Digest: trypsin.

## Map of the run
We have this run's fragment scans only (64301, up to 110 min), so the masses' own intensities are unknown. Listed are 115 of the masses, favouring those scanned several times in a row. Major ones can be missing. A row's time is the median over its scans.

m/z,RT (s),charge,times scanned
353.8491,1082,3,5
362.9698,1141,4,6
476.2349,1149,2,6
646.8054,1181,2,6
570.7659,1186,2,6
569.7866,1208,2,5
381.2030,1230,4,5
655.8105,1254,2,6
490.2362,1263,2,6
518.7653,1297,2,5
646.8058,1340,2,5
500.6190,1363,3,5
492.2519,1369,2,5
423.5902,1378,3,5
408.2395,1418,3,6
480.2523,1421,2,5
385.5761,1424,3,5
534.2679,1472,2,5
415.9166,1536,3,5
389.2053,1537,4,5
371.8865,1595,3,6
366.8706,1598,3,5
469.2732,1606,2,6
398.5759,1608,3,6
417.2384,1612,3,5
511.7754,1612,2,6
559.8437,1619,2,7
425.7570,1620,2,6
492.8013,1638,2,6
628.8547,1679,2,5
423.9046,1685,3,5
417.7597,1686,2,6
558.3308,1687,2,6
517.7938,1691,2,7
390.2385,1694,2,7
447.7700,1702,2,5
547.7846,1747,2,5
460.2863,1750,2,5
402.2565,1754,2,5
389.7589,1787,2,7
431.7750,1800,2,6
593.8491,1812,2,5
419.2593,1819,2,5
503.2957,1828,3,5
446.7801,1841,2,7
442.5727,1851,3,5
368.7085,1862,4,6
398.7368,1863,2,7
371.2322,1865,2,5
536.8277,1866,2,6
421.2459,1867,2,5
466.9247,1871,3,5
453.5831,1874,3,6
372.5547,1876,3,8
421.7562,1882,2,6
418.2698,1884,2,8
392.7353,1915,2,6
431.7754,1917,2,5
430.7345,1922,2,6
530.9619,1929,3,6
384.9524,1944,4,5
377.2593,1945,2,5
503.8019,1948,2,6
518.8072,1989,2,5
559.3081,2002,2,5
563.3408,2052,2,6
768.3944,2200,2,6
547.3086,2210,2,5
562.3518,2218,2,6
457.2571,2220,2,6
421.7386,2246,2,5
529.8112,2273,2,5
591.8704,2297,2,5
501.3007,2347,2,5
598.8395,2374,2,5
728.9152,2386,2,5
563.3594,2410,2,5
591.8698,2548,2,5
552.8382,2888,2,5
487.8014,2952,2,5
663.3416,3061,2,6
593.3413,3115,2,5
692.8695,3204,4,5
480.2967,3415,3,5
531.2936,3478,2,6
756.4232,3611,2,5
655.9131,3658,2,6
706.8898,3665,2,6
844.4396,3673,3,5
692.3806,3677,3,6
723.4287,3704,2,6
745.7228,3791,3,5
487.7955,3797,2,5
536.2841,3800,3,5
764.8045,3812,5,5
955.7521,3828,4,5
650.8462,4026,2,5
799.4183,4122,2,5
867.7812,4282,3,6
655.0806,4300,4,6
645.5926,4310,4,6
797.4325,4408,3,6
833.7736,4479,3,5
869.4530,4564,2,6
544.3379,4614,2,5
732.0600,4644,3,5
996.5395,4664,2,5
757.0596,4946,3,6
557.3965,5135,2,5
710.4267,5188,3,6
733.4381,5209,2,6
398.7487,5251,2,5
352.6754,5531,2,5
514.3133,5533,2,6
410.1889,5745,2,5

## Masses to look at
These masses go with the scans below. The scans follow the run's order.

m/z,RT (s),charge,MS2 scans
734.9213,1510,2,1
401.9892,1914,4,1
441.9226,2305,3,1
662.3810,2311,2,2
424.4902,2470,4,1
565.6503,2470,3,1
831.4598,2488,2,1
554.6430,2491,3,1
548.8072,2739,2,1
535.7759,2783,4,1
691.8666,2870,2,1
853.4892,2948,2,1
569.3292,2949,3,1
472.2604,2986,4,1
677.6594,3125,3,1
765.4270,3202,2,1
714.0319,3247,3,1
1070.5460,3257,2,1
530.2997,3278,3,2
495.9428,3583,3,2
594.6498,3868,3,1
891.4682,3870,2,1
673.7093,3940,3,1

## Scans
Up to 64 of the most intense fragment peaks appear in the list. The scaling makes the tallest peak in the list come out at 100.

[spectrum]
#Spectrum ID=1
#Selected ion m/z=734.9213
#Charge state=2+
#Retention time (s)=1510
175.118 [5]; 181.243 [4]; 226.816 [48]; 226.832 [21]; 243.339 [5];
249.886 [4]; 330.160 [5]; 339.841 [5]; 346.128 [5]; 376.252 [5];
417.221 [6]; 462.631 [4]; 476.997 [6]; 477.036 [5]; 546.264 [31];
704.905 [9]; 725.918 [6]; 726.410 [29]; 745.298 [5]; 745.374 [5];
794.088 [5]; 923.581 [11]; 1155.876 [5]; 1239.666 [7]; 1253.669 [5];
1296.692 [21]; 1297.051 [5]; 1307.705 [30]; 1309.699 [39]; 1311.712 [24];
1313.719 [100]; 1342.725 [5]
Shortlist: {"(tmtpro)-AK(tmtpro)DENQR": 0.90}
Peak identities: y1 at 175.118, b1 at 376.252, y3 at 417.221, y4 at 546.264, parent-H2O^2+ at 725.918, parent-NH3^2+ at 726.410, b3 at 923.581

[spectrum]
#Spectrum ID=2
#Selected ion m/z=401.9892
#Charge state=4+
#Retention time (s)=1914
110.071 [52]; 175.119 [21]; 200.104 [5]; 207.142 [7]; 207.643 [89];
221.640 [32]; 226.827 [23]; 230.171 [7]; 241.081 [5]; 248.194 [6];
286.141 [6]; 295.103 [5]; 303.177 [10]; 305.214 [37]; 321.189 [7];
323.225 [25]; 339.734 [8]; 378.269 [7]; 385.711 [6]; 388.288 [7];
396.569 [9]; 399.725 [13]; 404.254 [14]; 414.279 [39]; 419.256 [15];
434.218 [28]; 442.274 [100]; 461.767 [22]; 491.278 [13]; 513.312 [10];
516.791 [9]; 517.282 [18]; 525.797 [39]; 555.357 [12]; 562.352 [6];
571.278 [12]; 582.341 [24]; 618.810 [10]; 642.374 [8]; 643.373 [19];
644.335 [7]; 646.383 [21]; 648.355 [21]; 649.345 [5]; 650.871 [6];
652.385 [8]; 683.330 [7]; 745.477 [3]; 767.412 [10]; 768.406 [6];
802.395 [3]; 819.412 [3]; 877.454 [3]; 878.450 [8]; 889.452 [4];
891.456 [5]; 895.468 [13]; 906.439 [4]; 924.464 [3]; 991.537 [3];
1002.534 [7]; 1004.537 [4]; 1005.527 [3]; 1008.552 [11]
Shortlist: {"(tmtpro)-HLQDEAK(tmtpro)R": 0.99}
Peak identities: imm(H) at 110.071, y1 at 175.119, b1^2+ at 221.640, y3^3+ at 226.827, tag ion at 305.214, y3^2+ at 339.734, b4^2+ at 399.725, y4^2+ at 404.254, a1 at 414.279, b1 at 442.274, y5^2+ at 461.767, y6-H2O^2+ at 516.791, y6-NH3^2+ at 517.282, y6^2+ at 525.797, b2 at 555.357, y7^2+ at 582.341

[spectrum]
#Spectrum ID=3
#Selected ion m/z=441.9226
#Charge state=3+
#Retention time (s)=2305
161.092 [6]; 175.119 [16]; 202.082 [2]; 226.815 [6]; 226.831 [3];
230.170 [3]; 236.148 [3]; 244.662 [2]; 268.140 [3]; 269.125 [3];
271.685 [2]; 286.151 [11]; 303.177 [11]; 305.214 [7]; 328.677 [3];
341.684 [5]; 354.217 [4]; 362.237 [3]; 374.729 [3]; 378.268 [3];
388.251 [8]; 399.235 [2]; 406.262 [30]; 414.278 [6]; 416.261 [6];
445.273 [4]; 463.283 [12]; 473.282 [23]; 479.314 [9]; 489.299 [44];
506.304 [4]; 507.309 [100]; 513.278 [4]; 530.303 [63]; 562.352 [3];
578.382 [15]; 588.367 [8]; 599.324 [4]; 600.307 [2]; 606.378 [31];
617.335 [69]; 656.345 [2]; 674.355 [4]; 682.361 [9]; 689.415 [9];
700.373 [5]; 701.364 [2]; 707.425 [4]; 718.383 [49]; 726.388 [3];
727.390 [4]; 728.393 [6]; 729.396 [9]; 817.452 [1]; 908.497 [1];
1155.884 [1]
Shortlist: {"(tmtpro)-TTVTSGGLQR": 0.99}
Peak identities: y1 at 175.119, int. SGG at 202.082, y2-NH3 at 286.151, y2 at 303.177, tag ion at 305.214, a1 at 378.268, y3-NH3 at 399.235, b1 at 406.262, y3 at 416.261, y4 at 473.282, a2 at 479.314, b2-H2O at 489.299, b2 at 507.309, y5-NH3 at 513.278, y5 at 530.303, a3 at 578.382, b3-H2O at 588.367, y6-H2O at 599.324, y6-NH3 at 600.307, b3 at 606.378, y6 at 617.335, b4-H2O at 689.415, y7-H2O at 700.373, b4 at 707.425, y7 at 718.383, y8 at 817.452, b7 at 908.497

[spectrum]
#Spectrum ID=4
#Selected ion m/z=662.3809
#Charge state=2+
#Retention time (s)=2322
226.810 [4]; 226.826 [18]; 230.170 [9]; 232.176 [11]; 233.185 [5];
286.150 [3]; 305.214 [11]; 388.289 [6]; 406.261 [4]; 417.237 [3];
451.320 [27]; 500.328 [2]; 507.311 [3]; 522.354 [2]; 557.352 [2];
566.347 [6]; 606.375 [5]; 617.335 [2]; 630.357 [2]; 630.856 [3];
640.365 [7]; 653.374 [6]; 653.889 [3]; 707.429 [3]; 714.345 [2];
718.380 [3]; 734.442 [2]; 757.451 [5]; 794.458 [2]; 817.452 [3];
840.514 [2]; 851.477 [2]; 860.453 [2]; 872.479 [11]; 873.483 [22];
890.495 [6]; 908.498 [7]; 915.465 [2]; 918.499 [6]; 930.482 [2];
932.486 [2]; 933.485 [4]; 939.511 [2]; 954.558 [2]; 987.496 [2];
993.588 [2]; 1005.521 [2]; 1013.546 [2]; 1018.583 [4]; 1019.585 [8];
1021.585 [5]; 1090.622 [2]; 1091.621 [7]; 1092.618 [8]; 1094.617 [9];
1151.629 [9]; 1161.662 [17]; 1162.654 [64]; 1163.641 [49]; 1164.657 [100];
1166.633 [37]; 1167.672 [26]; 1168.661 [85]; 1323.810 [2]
The same neutral mass as scan 3, at another charge and at about the same time. Shared peaks include that scan's b1, b2, b3, b4, b7, y6, y7 and y8.
Shortlist: {"(tmtpro)-TTVTSGGLQR": 0.90}
Peak identities: y2-NH3 at 286.150, tag ion at 305.214, b1 at 406.261, b2 at 507.311, b3 at 606.375, y6 at 617.335, parent-H2O^2+ at 653.374, b4 at 707.429, y7 at 718.380, b5 at 794.458, y8 at 817.452, b6 at 851.477, b7-H2O at 890.495, b7 at 908.498, y9 at 918.499, a8 at 993.588, b8 at 1021.585

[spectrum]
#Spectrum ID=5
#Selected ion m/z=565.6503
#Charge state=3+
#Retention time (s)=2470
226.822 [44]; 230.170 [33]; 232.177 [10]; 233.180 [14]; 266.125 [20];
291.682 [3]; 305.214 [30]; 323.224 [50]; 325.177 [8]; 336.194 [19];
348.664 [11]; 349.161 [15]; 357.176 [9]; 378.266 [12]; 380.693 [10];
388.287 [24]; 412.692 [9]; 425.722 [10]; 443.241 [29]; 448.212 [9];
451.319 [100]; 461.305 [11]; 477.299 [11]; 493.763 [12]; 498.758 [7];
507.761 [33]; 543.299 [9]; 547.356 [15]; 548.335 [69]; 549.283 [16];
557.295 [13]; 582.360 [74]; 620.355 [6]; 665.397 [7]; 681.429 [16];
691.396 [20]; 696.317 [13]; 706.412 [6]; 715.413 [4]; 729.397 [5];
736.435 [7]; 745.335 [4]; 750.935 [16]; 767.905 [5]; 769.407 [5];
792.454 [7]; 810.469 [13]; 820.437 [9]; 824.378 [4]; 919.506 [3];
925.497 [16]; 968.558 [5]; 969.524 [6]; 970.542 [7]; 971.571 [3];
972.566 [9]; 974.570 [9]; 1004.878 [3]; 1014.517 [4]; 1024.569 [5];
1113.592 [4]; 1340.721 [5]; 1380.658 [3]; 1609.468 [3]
Shortlist: {"(tmtpro)-GHATVDEVMK(tmtpro)": 0.99}
Peak identities: y2^2+ at 291.682, tag ion at 305.214, b4^2+ at 336.194, b6^2+ at 443.241, y1 at 451.319, b7-H2O^2+ at 498.758, b7^2+ at 507.761, b8^2+ at 557.295, y2 at 582.360, y3 at 681.429, y4-H2O at 792.454, y4 at 810.469, y5 at 925.497, b7 at 1014.517, y6 at 1024.569, b8 at 1113.592

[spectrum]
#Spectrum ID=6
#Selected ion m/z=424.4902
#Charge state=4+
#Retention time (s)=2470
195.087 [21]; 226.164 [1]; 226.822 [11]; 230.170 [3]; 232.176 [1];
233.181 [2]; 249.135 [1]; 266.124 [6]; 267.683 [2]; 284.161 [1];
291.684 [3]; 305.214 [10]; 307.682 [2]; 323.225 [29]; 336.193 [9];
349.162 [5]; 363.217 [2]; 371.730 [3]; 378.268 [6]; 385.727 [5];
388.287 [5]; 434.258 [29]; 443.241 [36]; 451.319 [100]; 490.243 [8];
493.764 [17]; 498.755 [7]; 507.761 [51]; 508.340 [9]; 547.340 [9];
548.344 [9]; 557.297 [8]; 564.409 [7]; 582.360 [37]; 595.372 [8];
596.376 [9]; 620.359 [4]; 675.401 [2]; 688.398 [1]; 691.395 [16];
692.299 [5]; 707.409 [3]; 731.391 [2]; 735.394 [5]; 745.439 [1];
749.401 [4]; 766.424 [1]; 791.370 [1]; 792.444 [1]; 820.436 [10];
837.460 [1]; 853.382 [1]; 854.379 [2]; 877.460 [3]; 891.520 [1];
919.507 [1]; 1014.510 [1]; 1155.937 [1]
The same neutral mass as scan 5, at another charge and at about the same time. The peaks in common include that scan's b4^2+, b6^2+, b7, b7^2+, b8^2+, y1, y2 and y2^2+.
Shortlist: {"(tmtpro)-GHATVDEVMK(tmtpro)": 0.99}
Peak identities: y1^2+ at 226.164, y2^2+ at 291.684, tag ion at 305.214, b4^2+ at 336.193, b5^2+ at 385.727, b6^2+ at 443.241, y1 at 451.319, b7-H2O^2+ at 498.755, b7^2+ at 507.761, b8^2+ at 557.297, y2 at 582.360, b7 at 1014.510

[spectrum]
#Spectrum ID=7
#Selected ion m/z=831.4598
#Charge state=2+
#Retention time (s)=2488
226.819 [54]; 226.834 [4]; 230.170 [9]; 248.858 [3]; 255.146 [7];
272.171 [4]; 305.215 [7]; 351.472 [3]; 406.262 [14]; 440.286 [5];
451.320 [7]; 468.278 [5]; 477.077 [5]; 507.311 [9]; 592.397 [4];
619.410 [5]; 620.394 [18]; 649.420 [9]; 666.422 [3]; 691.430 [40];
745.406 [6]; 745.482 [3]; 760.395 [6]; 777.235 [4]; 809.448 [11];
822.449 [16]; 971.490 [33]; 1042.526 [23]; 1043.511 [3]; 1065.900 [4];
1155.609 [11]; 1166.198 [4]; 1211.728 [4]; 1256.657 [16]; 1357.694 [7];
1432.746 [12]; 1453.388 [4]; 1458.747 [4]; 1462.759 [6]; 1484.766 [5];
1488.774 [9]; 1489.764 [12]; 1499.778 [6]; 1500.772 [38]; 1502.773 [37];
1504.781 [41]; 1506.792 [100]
Shortlist: {"(tmtpro)-TTLAPNTQTASPR": 0.99}
Peak identities: y2-NH3 at 255.146, y2 at 272.171, tag ion at 305.215, b1 at 406.262, b2 at 507.311, a3 at 592.397, b3 at 620.394, b4 at 691.430, y7 at 760.395, parent-H2O^2+ at 822.449, y9 at 971.490, y10 at 1042.526, y11 at 1155.609, y12 at 1256.657

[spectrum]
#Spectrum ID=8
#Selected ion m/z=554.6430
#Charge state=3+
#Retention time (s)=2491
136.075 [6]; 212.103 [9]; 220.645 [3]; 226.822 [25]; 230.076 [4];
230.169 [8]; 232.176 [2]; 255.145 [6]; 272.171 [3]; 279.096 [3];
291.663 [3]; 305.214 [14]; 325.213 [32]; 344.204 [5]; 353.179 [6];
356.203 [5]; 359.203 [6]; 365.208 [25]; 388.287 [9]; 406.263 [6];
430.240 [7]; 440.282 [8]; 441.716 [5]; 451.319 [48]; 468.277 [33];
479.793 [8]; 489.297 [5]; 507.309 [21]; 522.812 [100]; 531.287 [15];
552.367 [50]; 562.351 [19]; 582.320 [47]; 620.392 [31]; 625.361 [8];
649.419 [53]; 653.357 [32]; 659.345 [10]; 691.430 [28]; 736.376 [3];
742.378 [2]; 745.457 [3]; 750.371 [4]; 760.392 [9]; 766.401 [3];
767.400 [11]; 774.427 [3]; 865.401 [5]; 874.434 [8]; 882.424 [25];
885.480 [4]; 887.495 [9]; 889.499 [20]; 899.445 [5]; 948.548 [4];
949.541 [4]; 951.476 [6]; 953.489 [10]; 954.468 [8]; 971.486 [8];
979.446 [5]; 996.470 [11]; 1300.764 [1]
Same neutral mass as scan 7, at another charge and at about the same time. Shared peaks include that scan's b1, b2, b3, b4, y2, y7 and y9.
Shortlist: {"(tmtpro)-TTLAPNTQTASPR": 0.99}
Peak identities: y2-NH3 at 255.145, y2 at 272.171, tag ion at 305.214, y3 at 359.203, b1 at 406.263, y4 at 430.240, b2-H2O at 489.297, b2 at 507.309, y5 at 531.287, b3 at 620.392, y6 at 659.345, b4 at 691.430, y7-H2O at 742.378, y7 at 760.392, y8 at 874.434, y9-NH3 at 954.468, y9 at 971.486

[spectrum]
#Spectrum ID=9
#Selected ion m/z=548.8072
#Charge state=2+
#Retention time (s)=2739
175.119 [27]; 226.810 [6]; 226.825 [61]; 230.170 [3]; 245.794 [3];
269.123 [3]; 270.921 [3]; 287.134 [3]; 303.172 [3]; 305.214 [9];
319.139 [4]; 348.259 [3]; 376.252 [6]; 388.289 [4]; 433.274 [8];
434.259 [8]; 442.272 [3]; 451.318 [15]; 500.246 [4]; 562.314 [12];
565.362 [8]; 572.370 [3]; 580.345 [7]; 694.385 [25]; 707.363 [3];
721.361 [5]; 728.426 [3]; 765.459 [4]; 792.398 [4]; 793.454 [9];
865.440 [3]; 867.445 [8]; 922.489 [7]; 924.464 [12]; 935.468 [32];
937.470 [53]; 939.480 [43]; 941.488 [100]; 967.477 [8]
Shortlist: {"(tmtpro)-AGFNVER": 0.85}
Peak identities: y1 at 175.119, y2-NH3 at 287.134, tag ion at 305.214, a1 at 348.259, b1 at 376.252, b2 at 433.274, y4-NH3 at 500.246, b3 at 580.345, b4 at 694.385, y6 at 721.361, a5 at 765.459, b5 at 793.454, b6 at 922.489

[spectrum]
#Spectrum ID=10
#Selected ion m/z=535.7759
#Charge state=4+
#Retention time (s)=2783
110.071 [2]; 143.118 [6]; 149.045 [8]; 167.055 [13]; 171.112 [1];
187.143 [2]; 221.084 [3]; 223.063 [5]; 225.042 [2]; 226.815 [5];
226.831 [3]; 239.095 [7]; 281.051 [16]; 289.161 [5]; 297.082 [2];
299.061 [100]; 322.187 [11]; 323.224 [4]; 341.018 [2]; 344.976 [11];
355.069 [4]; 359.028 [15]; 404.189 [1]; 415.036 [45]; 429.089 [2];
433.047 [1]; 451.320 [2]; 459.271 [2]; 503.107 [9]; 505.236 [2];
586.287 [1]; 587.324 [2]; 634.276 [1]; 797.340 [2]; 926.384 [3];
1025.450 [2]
Shortlist: {"(tmtpro)-GITISTTHVEYETDNR": 0.90}
Peak identities: imm(H) at 110.071, y2 at 289.161, y3 at 404.189, y4 at 505.236, y5 at 634.276, y6 at 797.340, y7 at 926.384, y8 at 1025.450

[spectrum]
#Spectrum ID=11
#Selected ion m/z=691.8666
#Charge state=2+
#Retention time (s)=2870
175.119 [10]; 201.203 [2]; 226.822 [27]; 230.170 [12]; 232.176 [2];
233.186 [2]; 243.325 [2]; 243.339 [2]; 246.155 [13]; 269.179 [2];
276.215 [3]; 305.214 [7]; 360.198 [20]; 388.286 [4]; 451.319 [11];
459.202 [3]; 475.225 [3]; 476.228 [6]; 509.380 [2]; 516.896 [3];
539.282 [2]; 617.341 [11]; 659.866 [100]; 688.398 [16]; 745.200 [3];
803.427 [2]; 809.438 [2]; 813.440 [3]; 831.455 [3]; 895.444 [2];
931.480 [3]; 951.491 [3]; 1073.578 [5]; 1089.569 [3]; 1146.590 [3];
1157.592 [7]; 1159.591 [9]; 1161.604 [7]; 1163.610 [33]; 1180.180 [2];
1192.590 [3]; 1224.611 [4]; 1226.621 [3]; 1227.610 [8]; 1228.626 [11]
Shortlist: {"(tmtpro)-M(ox)QDLSLEAR": 0.90}
Peak identities: y1 at 175.119, y2 at 246.155, tag ion at 305.214, parent-CH4SO^2+ at 659.866, y6 at 688.398, y7 at 803.427, b5-CH4SO at 831.455, b5 at 895.444, y8 at 931.480, b7-CH4SO at 1073.578

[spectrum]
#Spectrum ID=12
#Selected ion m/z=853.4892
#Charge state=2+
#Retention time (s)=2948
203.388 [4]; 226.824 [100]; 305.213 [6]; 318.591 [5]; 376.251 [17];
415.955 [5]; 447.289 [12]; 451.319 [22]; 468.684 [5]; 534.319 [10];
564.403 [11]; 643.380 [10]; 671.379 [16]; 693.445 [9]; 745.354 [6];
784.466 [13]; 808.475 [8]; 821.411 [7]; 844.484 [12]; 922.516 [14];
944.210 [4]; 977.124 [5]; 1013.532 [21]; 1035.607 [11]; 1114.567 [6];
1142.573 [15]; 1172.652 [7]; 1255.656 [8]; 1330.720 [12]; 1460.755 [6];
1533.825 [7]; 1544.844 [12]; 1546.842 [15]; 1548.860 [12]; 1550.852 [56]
Shortlist: {"(tmtpro)-AASHLNDELK(tmtpro)": 0.99}
Peak identities: tag ion at 305.213, b1 at 376.251, b2 at 447.289, y1 at 451.319, b3 at 534.319, y2 at 564.403, a4 at 643.380, b4 at 671.379, y3 at 693.445, b5 at 784.466, y4 at 808.475, parent-H2O^2+ at 844.484, y5 at 922.516, b7 at 1013.532, y6 at 1035.607, b8 at 1142.573, y7 at 1172.652, b9 at 1255.656, y9 at 1330.720

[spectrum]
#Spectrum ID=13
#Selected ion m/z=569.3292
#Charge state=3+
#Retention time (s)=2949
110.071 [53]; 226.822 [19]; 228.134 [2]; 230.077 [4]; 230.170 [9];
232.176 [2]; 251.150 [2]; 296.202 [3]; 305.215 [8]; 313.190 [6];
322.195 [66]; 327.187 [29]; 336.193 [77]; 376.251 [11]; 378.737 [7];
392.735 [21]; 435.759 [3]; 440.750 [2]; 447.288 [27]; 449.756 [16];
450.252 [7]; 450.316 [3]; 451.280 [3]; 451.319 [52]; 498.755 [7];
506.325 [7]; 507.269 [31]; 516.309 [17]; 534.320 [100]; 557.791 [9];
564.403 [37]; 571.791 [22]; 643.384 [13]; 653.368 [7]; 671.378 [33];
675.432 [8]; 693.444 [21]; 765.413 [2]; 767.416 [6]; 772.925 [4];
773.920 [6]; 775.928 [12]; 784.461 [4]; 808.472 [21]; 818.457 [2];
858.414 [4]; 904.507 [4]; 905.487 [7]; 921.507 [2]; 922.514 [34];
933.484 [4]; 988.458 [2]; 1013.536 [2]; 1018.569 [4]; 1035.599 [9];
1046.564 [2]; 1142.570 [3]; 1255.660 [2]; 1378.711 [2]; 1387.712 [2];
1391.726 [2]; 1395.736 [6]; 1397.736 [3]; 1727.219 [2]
The same neutral mass as scan 12, in a different charge state and at about the same time. Shared peaks include that scan's b8, b9, y1, y2, y3, y4, y5 and y6.
Shortlist: {"(tmtpro)-AASHLNDELK(tmtpro)": 0.99}
Peak identities: imm(H) at 110.071, int. LN at 228.134, int. ND at 230.077, int. HL at 251.150, tag ion at 305.215, b4-H2O^2+ at 327.187, b4^2+ at 336.193, b1 at 376.251, b5^2+ at 392.735, b6-H2O^2+ at 440.750, b2 at 447.288, b6^2+ at 449.756, y1 at 451.319, b7-NH3^2+ at 498.755, a3 at 506.325, b7^2+ at 507.269, b3-H2O at 516.309, b3 at 534.320, y2 at 564.403, b8^2+ at 571.791, a4 at 643.384, b4-H2O at 653.368, b4 at 671.378, y3-H2O at 675.432, y3 at 693.444, b5 at 784.461, y4 at 808.472, y5-H2O at 904.507, y5-NH3 at 905.487, y5 at 922.514, b7 at 1013.536, y6-NH3 at 1018.569, y6 at 1035.599, b8 at 1142.570, b9 at 1255.660

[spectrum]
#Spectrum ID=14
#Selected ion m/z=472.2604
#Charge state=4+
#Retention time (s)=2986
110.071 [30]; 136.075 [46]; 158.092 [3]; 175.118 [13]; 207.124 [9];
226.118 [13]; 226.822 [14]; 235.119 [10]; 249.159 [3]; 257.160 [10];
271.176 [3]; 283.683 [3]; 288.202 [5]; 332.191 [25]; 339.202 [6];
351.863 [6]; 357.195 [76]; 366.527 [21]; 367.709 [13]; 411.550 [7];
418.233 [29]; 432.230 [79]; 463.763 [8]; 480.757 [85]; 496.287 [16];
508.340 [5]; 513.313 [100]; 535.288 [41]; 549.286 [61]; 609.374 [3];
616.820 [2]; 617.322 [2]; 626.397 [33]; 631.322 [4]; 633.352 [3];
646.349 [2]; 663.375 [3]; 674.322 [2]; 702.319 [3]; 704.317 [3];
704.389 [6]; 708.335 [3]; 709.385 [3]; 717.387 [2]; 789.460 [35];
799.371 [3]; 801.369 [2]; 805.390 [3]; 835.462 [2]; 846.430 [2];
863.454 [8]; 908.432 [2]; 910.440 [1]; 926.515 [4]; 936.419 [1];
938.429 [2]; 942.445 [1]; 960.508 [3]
Shortlist: {"(tmtpro)-RSDAEPHYLPQLR": 0.99}
Peak identities: imm(H) at 110.071, imm(Y) at 136.075, y1-NH3 at 158.092, y1 at 175.118, int. PH-CO at 207.124, int. PQ at 226.118, int. PH at 235.119, y4^2+ at 257.160, y2-NH3 at 271.176, y2 at 288.202, b3^2+ at 332.191, int. LPQ at 339.202, b7^3+ at 366.527, b4^2+ at 367.709, b5^2+ at 432.230, y7^2+ at 463.763, b6^2+ at 480.757, y4-NH3 at 496.287, y4 at 513.313, b7^2+ at 549.286, y5-NH3 at 609.374, y5 at 626.397, b3-NH3 at 646.349, b3 at 663.375, b4-NH3 at 717.387, y6 at 789.460, a5 at 835.462, b5-NH3 at 846.430, b5 at 863.454, y7 at 926.515, b6 at 960.508

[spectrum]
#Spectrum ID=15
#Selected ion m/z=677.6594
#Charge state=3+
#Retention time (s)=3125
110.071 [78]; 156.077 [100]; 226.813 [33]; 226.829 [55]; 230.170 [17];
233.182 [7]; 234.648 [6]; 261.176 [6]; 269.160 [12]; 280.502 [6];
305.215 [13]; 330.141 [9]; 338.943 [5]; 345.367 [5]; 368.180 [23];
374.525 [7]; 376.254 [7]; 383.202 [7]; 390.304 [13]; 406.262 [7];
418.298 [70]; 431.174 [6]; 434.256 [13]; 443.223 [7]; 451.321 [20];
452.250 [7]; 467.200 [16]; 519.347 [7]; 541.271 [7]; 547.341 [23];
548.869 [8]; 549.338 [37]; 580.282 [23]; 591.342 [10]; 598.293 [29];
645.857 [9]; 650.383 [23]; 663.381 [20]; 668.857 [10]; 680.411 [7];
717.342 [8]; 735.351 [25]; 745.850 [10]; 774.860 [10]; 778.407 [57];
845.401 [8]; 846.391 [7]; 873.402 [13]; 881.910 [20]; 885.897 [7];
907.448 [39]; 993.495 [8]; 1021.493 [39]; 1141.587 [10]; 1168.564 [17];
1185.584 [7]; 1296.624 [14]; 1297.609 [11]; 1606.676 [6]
Shortlist: {"(tmtpro)-IMNDENFQHGGTNIH": 0.99}
Peak identities: imm(H) at 110.071, y1 at 156.077, y2 at 269.160, tag ion at 305.215, int. GGTN at 330.141, y7^2+ at 368.180, y3 at 383.202, a1 at 390.304, b1 at 418.298, y5 at 541.271, b2 at 549.338, y6-H2O at 580.282, y6 at 598.293, b3 at 663.381, b9^2+ at 717.342, y7 at 735.351, b10^2+ at 745.850, b4 at 778.407, y8-H2O at 845.401, y8-NH3 at 846.391, b13-NH3^2+ at 873.402, b13^2+ at 881.910, b5 at 907.448, a6 at 993.495, b6 at 1021.493, b7 at 1168.564, b8 at 1296.624

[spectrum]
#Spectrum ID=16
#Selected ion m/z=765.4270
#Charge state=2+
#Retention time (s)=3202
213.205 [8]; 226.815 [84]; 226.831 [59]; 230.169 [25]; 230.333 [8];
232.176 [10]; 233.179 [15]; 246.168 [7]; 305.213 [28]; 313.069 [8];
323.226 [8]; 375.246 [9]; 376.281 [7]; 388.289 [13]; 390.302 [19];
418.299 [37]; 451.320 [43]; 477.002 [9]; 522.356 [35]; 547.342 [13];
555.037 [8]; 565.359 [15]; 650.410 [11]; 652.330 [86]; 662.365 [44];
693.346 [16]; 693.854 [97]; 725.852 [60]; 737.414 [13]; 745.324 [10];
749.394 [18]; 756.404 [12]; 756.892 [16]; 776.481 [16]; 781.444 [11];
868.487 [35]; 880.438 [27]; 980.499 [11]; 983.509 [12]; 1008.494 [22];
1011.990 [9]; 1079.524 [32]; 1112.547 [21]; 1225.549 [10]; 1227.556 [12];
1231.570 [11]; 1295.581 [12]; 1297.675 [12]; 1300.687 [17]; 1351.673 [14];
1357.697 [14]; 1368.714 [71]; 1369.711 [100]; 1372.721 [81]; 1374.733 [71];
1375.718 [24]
Shortlist: {"(tmtpro)-IEDSMQAK(tmtpro)": 0.99}
Peak identities: tag ion at 305.213, a1 at 390.302, b1 at 418.299, y1 at 451.320, y2 at 522.356, b2 at 547.342, y3 at 650.410, b3 at 662.365, b4 at 749.394, parent-H2O^2+ at 756.404, y4 at 781.444, y5 at 868.487, b5 at 880.438, a6 at 980.499, y6 at 983.509, b6 at 1008.494, b7 at 1079.524, y7 at 1112.547

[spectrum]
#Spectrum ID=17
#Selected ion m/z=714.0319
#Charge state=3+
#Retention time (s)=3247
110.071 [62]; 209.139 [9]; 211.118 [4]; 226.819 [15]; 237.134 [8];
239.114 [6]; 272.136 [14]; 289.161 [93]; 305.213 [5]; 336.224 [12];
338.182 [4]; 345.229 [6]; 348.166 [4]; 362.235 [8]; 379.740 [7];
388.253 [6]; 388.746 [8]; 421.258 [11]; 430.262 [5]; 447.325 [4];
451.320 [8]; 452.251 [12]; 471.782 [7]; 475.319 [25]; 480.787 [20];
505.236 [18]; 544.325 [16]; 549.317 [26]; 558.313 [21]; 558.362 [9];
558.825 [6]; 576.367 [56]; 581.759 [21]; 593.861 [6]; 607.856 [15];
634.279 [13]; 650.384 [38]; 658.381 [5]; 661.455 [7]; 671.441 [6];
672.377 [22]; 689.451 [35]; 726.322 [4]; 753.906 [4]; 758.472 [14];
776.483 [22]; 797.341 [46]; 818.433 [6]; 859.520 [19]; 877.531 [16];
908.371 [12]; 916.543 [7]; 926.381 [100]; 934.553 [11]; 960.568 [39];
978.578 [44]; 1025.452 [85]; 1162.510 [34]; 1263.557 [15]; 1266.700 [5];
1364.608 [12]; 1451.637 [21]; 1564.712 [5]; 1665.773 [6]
Same neutral mass as scan 10, in a different charge state, but 8 min later. Recurring here: scan 10's y2, y4, y5, y6, y7 and y8.
Shortlist: {"(tmtpro)-GITISTTHVEYETDNR": 0.99}
Peak identities: imm(H) at 110.071, int. HV-CO at 209.139, int. TH-CO at 211.118, int. HV at 237.134, int. TH at 239.114, y2-NH3 at 272.136, y2 at 289.161, tag ion at 305.213, int. THV at 338.182, b1 at 362.235, a2 at 447.325, b2 at 475.319, y4 at 505.236, b8-H2O^2+ at 549.317, b3 at 576.367, y9^2+ at 581.759, b9^2+ at 607.856, y5 at 634.279, a4 at 661.455, b4-H2O at 671.441, b10^2+ at 672.377, b4 at 689.451, y12^2+ at 726.322, b11^2+ at 753.906, b5-H2O at 758.472, b5 at 776.483, y6 at 797.341, b12^2+ at 818.433, b6-H2O at 859.520, b6 at 877.531, y7-H2O at 908.371, y7 at 926.381, b7-H2O at 960.568, b7 at 978.578, y8 at 1025.452, y9 at 1162.510, y10 at 1263.557, y11 at 1364.608, y12 at 1451.637, y13 at 1564.712, y14 at 1665.773

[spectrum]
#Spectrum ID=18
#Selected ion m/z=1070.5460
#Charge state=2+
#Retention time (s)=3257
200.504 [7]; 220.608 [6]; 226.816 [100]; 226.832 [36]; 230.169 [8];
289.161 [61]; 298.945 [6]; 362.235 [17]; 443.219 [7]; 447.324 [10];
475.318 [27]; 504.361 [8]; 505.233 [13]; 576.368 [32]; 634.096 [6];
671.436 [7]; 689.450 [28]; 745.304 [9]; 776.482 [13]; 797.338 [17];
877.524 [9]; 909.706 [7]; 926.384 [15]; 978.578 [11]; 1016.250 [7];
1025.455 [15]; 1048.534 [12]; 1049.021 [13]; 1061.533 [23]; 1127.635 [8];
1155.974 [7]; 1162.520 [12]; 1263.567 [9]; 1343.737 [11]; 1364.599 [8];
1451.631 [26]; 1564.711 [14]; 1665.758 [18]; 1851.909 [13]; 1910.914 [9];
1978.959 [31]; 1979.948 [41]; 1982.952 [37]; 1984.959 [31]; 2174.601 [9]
The same neutral mass as scan 10, in a different charge state, but 8 min later. The peaks in common include that scan's y2, y4, y6, y7 and y8.
Shortlist: {"(tmtpro)-GITISTTHVEYETDNR": 0.99}
Peak identities: y2 at 289.161, b1 at 362.235, a2 at 447.324, b2 at 475.318, y4 at 505.233, b3 at 576.368, b4-H2O at 671.436, b4 at 689.450, b5 at 776.482, y6 at 797.338, b6 at 877.524, y7 at 926.384, b7 at 978.578, y8 at 1025.455, parent-H2O^2+ at 1061.533, y9 at 1162.520, y10 at 1263.567, b10 at 1343.737, y11 at 1364.599, y12 at 1451.631, y13 at 1564.711, y14 at 1665.758, b14 at 1851.909

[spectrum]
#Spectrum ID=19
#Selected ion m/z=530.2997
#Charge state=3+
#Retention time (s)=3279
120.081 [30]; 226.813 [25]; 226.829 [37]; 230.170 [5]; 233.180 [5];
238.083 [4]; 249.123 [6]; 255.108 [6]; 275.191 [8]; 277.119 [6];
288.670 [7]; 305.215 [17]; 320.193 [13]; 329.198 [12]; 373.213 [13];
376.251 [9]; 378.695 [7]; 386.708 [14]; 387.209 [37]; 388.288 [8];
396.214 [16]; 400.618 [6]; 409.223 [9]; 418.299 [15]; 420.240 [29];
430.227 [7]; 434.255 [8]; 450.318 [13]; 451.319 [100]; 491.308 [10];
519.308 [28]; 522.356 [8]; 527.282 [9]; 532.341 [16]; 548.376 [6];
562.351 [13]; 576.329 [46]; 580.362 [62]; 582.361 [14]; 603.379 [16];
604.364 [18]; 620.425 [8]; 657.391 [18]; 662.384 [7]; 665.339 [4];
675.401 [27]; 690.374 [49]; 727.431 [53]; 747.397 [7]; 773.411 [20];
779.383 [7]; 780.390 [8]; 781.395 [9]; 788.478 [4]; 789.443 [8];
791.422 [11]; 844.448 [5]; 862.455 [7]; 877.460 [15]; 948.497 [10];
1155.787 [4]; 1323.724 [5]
Shortlist: {"(tmtpro)-DVGNTAFEK(tmtpro)": 0.99}
Peak identities: imm(F) at 120.081, int. FE-CO at 249.123, int. FE at 277.119, tag ion at 305.215, b1 at 420.240, y1 at 451.319, a2 at 491.308, b2 at 519.308, y7-NH3^2+ at 527.282, y2-H2O at 562.351, b3 at 576.329, y2 at 580.362, b4 at 690.374, y3 at 727.431, b5-H2O at 773.411, b5 at 791.422, b6-H2O at 844.448, b6 at 862.455

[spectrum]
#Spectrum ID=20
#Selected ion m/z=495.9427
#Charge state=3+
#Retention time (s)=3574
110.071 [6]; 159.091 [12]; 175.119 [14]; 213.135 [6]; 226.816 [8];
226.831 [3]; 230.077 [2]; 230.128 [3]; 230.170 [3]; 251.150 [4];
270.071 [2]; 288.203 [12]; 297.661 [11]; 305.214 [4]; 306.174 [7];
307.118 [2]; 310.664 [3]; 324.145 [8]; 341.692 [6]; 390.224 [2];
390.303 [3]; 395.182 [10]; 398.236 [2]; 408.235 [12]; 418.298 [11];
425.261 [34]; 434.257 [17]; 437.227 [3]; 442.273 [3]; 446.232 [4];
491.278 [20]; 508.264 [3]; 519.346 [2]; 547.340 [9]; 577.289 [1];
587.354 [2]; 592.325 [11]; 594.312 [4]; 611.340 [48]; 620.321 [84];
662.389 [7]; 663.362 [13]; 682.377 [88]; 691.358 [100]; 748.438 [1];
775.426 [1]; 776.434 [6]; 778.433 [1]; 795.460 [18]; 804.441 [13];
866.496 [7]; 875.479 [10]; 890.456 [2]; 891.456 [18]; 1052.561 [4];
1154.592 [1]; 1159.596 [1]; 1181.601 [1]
Shortlist: {"(tmtpro)-EGEAIAWHLR": 0.99}
Peak identities: imm(H) at 110.071, imm(W) at 159.091, y1 at 175.119, y3^2+ at 213.135, int. HL at 251.150, y2 at 288.203, y4-NH3^2+ at 297.661, tag ion at 305.214, y4^2+ at 306.174, int. WH at 324.145, y5^2+ at 341.692, int. AWH at 395.182, y6^2+ at 398.236, y3-NH3 at 408.235, y3 at 425.261, b1 at 434.257, int. WHL at 437.227, b2 at 491.278, int. IAWH at 508.264, a3 at 592.325, y4-NH3 at 594.312, y4 at 611.340, b3 at 620.321, a4 at 663.362, y5 at 682.377, b4 at 691.358, y6-NH3 at 778.433, y6 at 795.460, b5 at 804.441, y7 at 866.496, b6 at 875.479, y9 at 1052.561

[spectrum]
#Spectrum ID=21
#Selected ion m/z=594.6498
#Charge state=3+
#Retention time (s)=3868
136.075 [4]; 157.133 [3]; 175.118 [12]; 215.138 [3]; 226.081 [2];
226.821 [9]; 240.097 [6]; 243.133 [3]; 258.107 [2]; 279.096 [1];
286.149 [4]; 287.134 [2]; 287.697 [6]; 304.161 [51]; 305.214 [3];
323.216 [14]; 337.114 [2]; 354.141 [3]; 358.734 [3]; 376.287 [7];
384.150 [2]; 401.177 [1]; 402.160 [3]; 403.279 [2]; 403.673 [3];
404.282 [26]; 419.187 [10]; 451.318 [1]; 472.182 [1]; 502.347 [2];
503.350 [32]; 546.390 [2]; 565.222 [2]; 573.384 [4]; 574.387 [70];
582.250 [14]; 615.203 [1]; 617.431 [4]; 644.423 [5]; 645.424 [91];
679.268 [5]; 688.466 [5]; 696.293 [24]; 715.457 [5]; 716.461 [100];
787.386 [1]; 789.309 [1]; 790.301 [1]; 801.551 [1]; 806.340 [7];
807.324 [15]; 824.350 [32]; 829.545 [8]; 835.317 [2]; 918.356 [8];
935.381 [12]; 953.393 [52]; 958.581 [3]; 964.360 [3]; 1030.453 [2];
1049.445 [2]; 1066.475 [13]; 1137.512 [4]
Shortlist: {"(tmtpro)-VVAAAIEQNYDER": 0.99}
Peak identities: imm(Y) at 136.075, y1 at 175.118, int. IE-CO at 215.138, int. EQ-H2O at 240.097, int. IE at 243.133, int. EQ at 258.107, int. YD at 279.096, y2-H2O at 286.149, y2-NH3 at 287.134, y2 at 304.161, tag ion at 305.214, a1 at 376.287, y3-H2O at 401.177, y3-NH3 at 402.160, y6-H2O^2+ at 403.673, b1 at 404.282, y3 at 419.187, b2 at 503.350, a3 at 546.390, y4-NH3 at 565.222, b3 at 574.387, y4 at 582.250, a4 at 617.431, b4 at 645.424, y5-NH3 at 679.268, a5 at 688.466, y5 at 696.293, b5 at 716.461, a6 at 801.551, y6-H2O at 806.340, y6-NH3 at 807.324, y6 at 824.350, b6 at 829.545, y7-H2O at 935.381, y7 at 953.393, b7 at 958.581, y8-NH3 at 1049.445, y8 at 1066.475, y9 at 1137.512

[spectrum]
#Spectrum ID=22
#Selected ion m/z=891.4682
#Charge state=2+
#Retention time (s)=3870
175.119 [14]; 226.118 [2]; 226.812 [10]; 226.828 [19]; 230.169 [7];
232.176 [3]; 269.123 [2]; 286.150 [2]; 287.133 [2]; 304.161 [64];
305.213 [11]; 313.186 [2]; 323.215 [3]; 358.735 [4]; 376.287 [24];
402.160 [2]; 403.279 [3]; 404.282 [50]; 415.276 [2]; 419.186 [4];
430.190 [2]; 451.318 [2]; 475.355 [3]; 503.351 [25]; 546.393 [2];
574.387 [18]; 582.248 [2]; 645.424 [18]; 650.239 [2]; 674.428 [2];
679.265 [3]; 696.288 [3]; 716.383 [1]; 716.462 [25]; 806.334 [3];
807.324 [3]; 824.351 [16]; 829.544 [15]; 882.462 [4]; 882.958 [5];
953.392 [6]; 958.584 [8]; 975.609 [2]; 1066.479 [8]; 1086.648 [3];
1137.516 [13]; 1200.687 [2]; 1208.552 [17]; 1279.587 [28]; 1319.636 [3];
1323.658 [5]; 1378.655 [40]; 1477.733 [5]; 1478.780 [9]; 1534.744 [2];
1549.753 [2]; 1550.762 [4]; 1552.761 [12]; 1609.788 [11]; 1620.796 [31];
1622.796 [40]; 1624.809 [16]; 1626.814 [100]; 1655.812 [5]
Same neutral mass as scan 21, in a different charge state and at about the same time. Recurring here: that scan's y2, y3, y4, y5, y6, y7, y8 and y9.
Shortlist: {"(tmtpro)-VVAAAIEQNYDER": 0.99}
Peak identities: y1 at 175.119, y2-H2O at 286.150, y2-NH3 at 287.133, y2 at 304.161, tag ion at 305.213, int. VAAA at 313.186, a1 at 376.287, y3-NH3 at 402.160, b1 at 404.282, y3 at 419.186, a2 at 475.355, b2 at 503.351, a3 at 546.393, b3 at 574.387, y4 at 582.248, b4 at 645.424, y5-NH3 at 679.265, y5 at 696.288, b5 at 716.462, y6-H2O at 806.334, y6-NH3 at 807.324, y6 at 824.351, b6 at 829.544, parent-H2O^2+ at 882.462, parent-NH3^2+ at 882.958, y7 at 953.392, b7 at 958.584, y8 at 1066.479, b8 at 1086.648, y9 at 1137.516, b9 at 1200.687, y10 at 1208.552, y11 at 1279.587, y12 at 1378.655, b11 at 1478.780

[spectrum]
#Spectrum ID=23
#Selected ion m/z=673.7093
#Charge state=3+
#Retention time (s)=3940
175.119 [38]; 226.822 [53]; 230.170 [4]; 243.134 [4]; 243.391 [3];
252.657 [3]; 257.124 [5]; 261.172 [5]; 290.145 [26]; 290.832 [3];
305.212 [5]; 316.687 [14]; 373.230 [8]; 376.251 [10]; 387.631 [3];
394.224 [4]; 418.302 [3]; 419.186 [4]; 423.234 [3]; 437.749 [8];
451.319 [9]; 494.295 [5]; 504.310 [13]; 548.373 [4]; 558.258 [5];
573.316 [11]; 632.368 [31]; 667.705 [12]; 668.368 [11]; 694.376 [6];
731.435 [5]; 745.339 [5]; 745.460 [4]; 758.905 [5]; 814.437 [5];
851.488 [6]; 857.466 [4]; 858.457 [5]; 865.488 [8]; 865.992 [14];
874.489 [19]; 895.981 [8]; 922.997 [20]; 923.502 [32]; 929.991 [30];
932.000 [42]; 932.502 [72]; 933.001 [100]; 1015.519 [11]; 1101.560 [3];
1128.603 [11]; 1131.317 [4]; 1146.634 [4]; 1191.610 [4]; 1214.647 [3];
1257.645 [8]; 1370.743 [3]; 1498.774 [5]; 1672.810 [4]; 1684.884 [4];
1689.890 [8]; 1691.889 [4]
Shortlist: {"(tmtpro)-AQQIELASSVIREDR": 0.99}
Peak identities: y1 at 175.119, y2 at 290.145, tag ion at 305.212, b1 at 376.251, y6^2+ at 394.224, y3 at 419.186, b2 at 504.310, y4-NH3 at 558.258, y10^2+ at 573.316, b3 at 632.368, parent-H2O^3+ at 667.705, y12^2+ at 694.376, b4 at 745.460, b5-NH3 at 857.466, b13^2+ at 865.488, b13^2+ iso1 at 865.992, b5 at 874.489, b14^2+ at 922.997, b14^2+ iso1 at 923.502, y9-NH3 at 1015.519, b8-NH3 at 1128.603, y11-NH3 at 1257.645, y12-NH3 at 1370.743, y13-NH3 at 1498.774

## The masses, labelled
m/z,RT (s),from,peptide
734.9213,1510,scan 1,(tmtpro)-AK(tmtpro)DENQR
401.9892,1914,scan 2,(tmtpro)-HLQDEAK(tmtpro)R
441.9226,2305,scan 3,(tmtpro)-TTVTSGGLQR
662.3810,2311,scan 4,(tmtpro)-TTVTSGGLQR
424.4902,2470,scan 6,(tmtpro)-GHATVDEVMK(tmtpro)
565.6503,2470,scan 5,(tmtpro)-GHATVDEVMK(tmtpro)
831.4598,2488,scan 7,(tmtpro)-TTLAPNTQTASPR
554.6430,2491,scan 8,(tmtpro)-TTLAPNTQTASPR
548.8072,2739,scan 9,(tmtpro)-AGFNVER
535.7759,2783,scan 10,(tmtpro)-GITISTTHVEYETDNR
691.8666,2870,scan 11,(tmtpro)-M(ox)QDLSLEAR
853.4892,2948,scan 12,(tmtpro)-AASHLNDELK(tmtpro)
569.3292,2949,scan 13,(tmtpro)-AASHLNDELK(tmtpro)
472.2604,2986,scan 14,(tmtpro)-RSDAEPHYLPQLR
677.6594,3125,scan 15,(tmtpro)-IMNDENFQHGGTNIH
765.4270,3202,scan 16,(tmtpro)-IEDSMQAK(tmtpro)
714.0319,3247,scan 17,(tmtpro)-GITISTTHVEYETDNR
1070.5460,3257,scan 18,(tmtpro)-GITISTTHVEYETDNR
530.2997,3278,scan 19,(tmtpro)-DVGNTAFEK(tmtpro)
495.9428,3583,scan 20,(tmtpro)-EGEAIAWHLR
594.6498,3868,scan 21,(tmtpro)-VVAAAIEQNYDER
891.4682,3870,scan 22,(tmtpro)-VVAAAIEQNYDER
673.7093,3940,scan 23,(tmtpro)-AQQIELASSVIREDR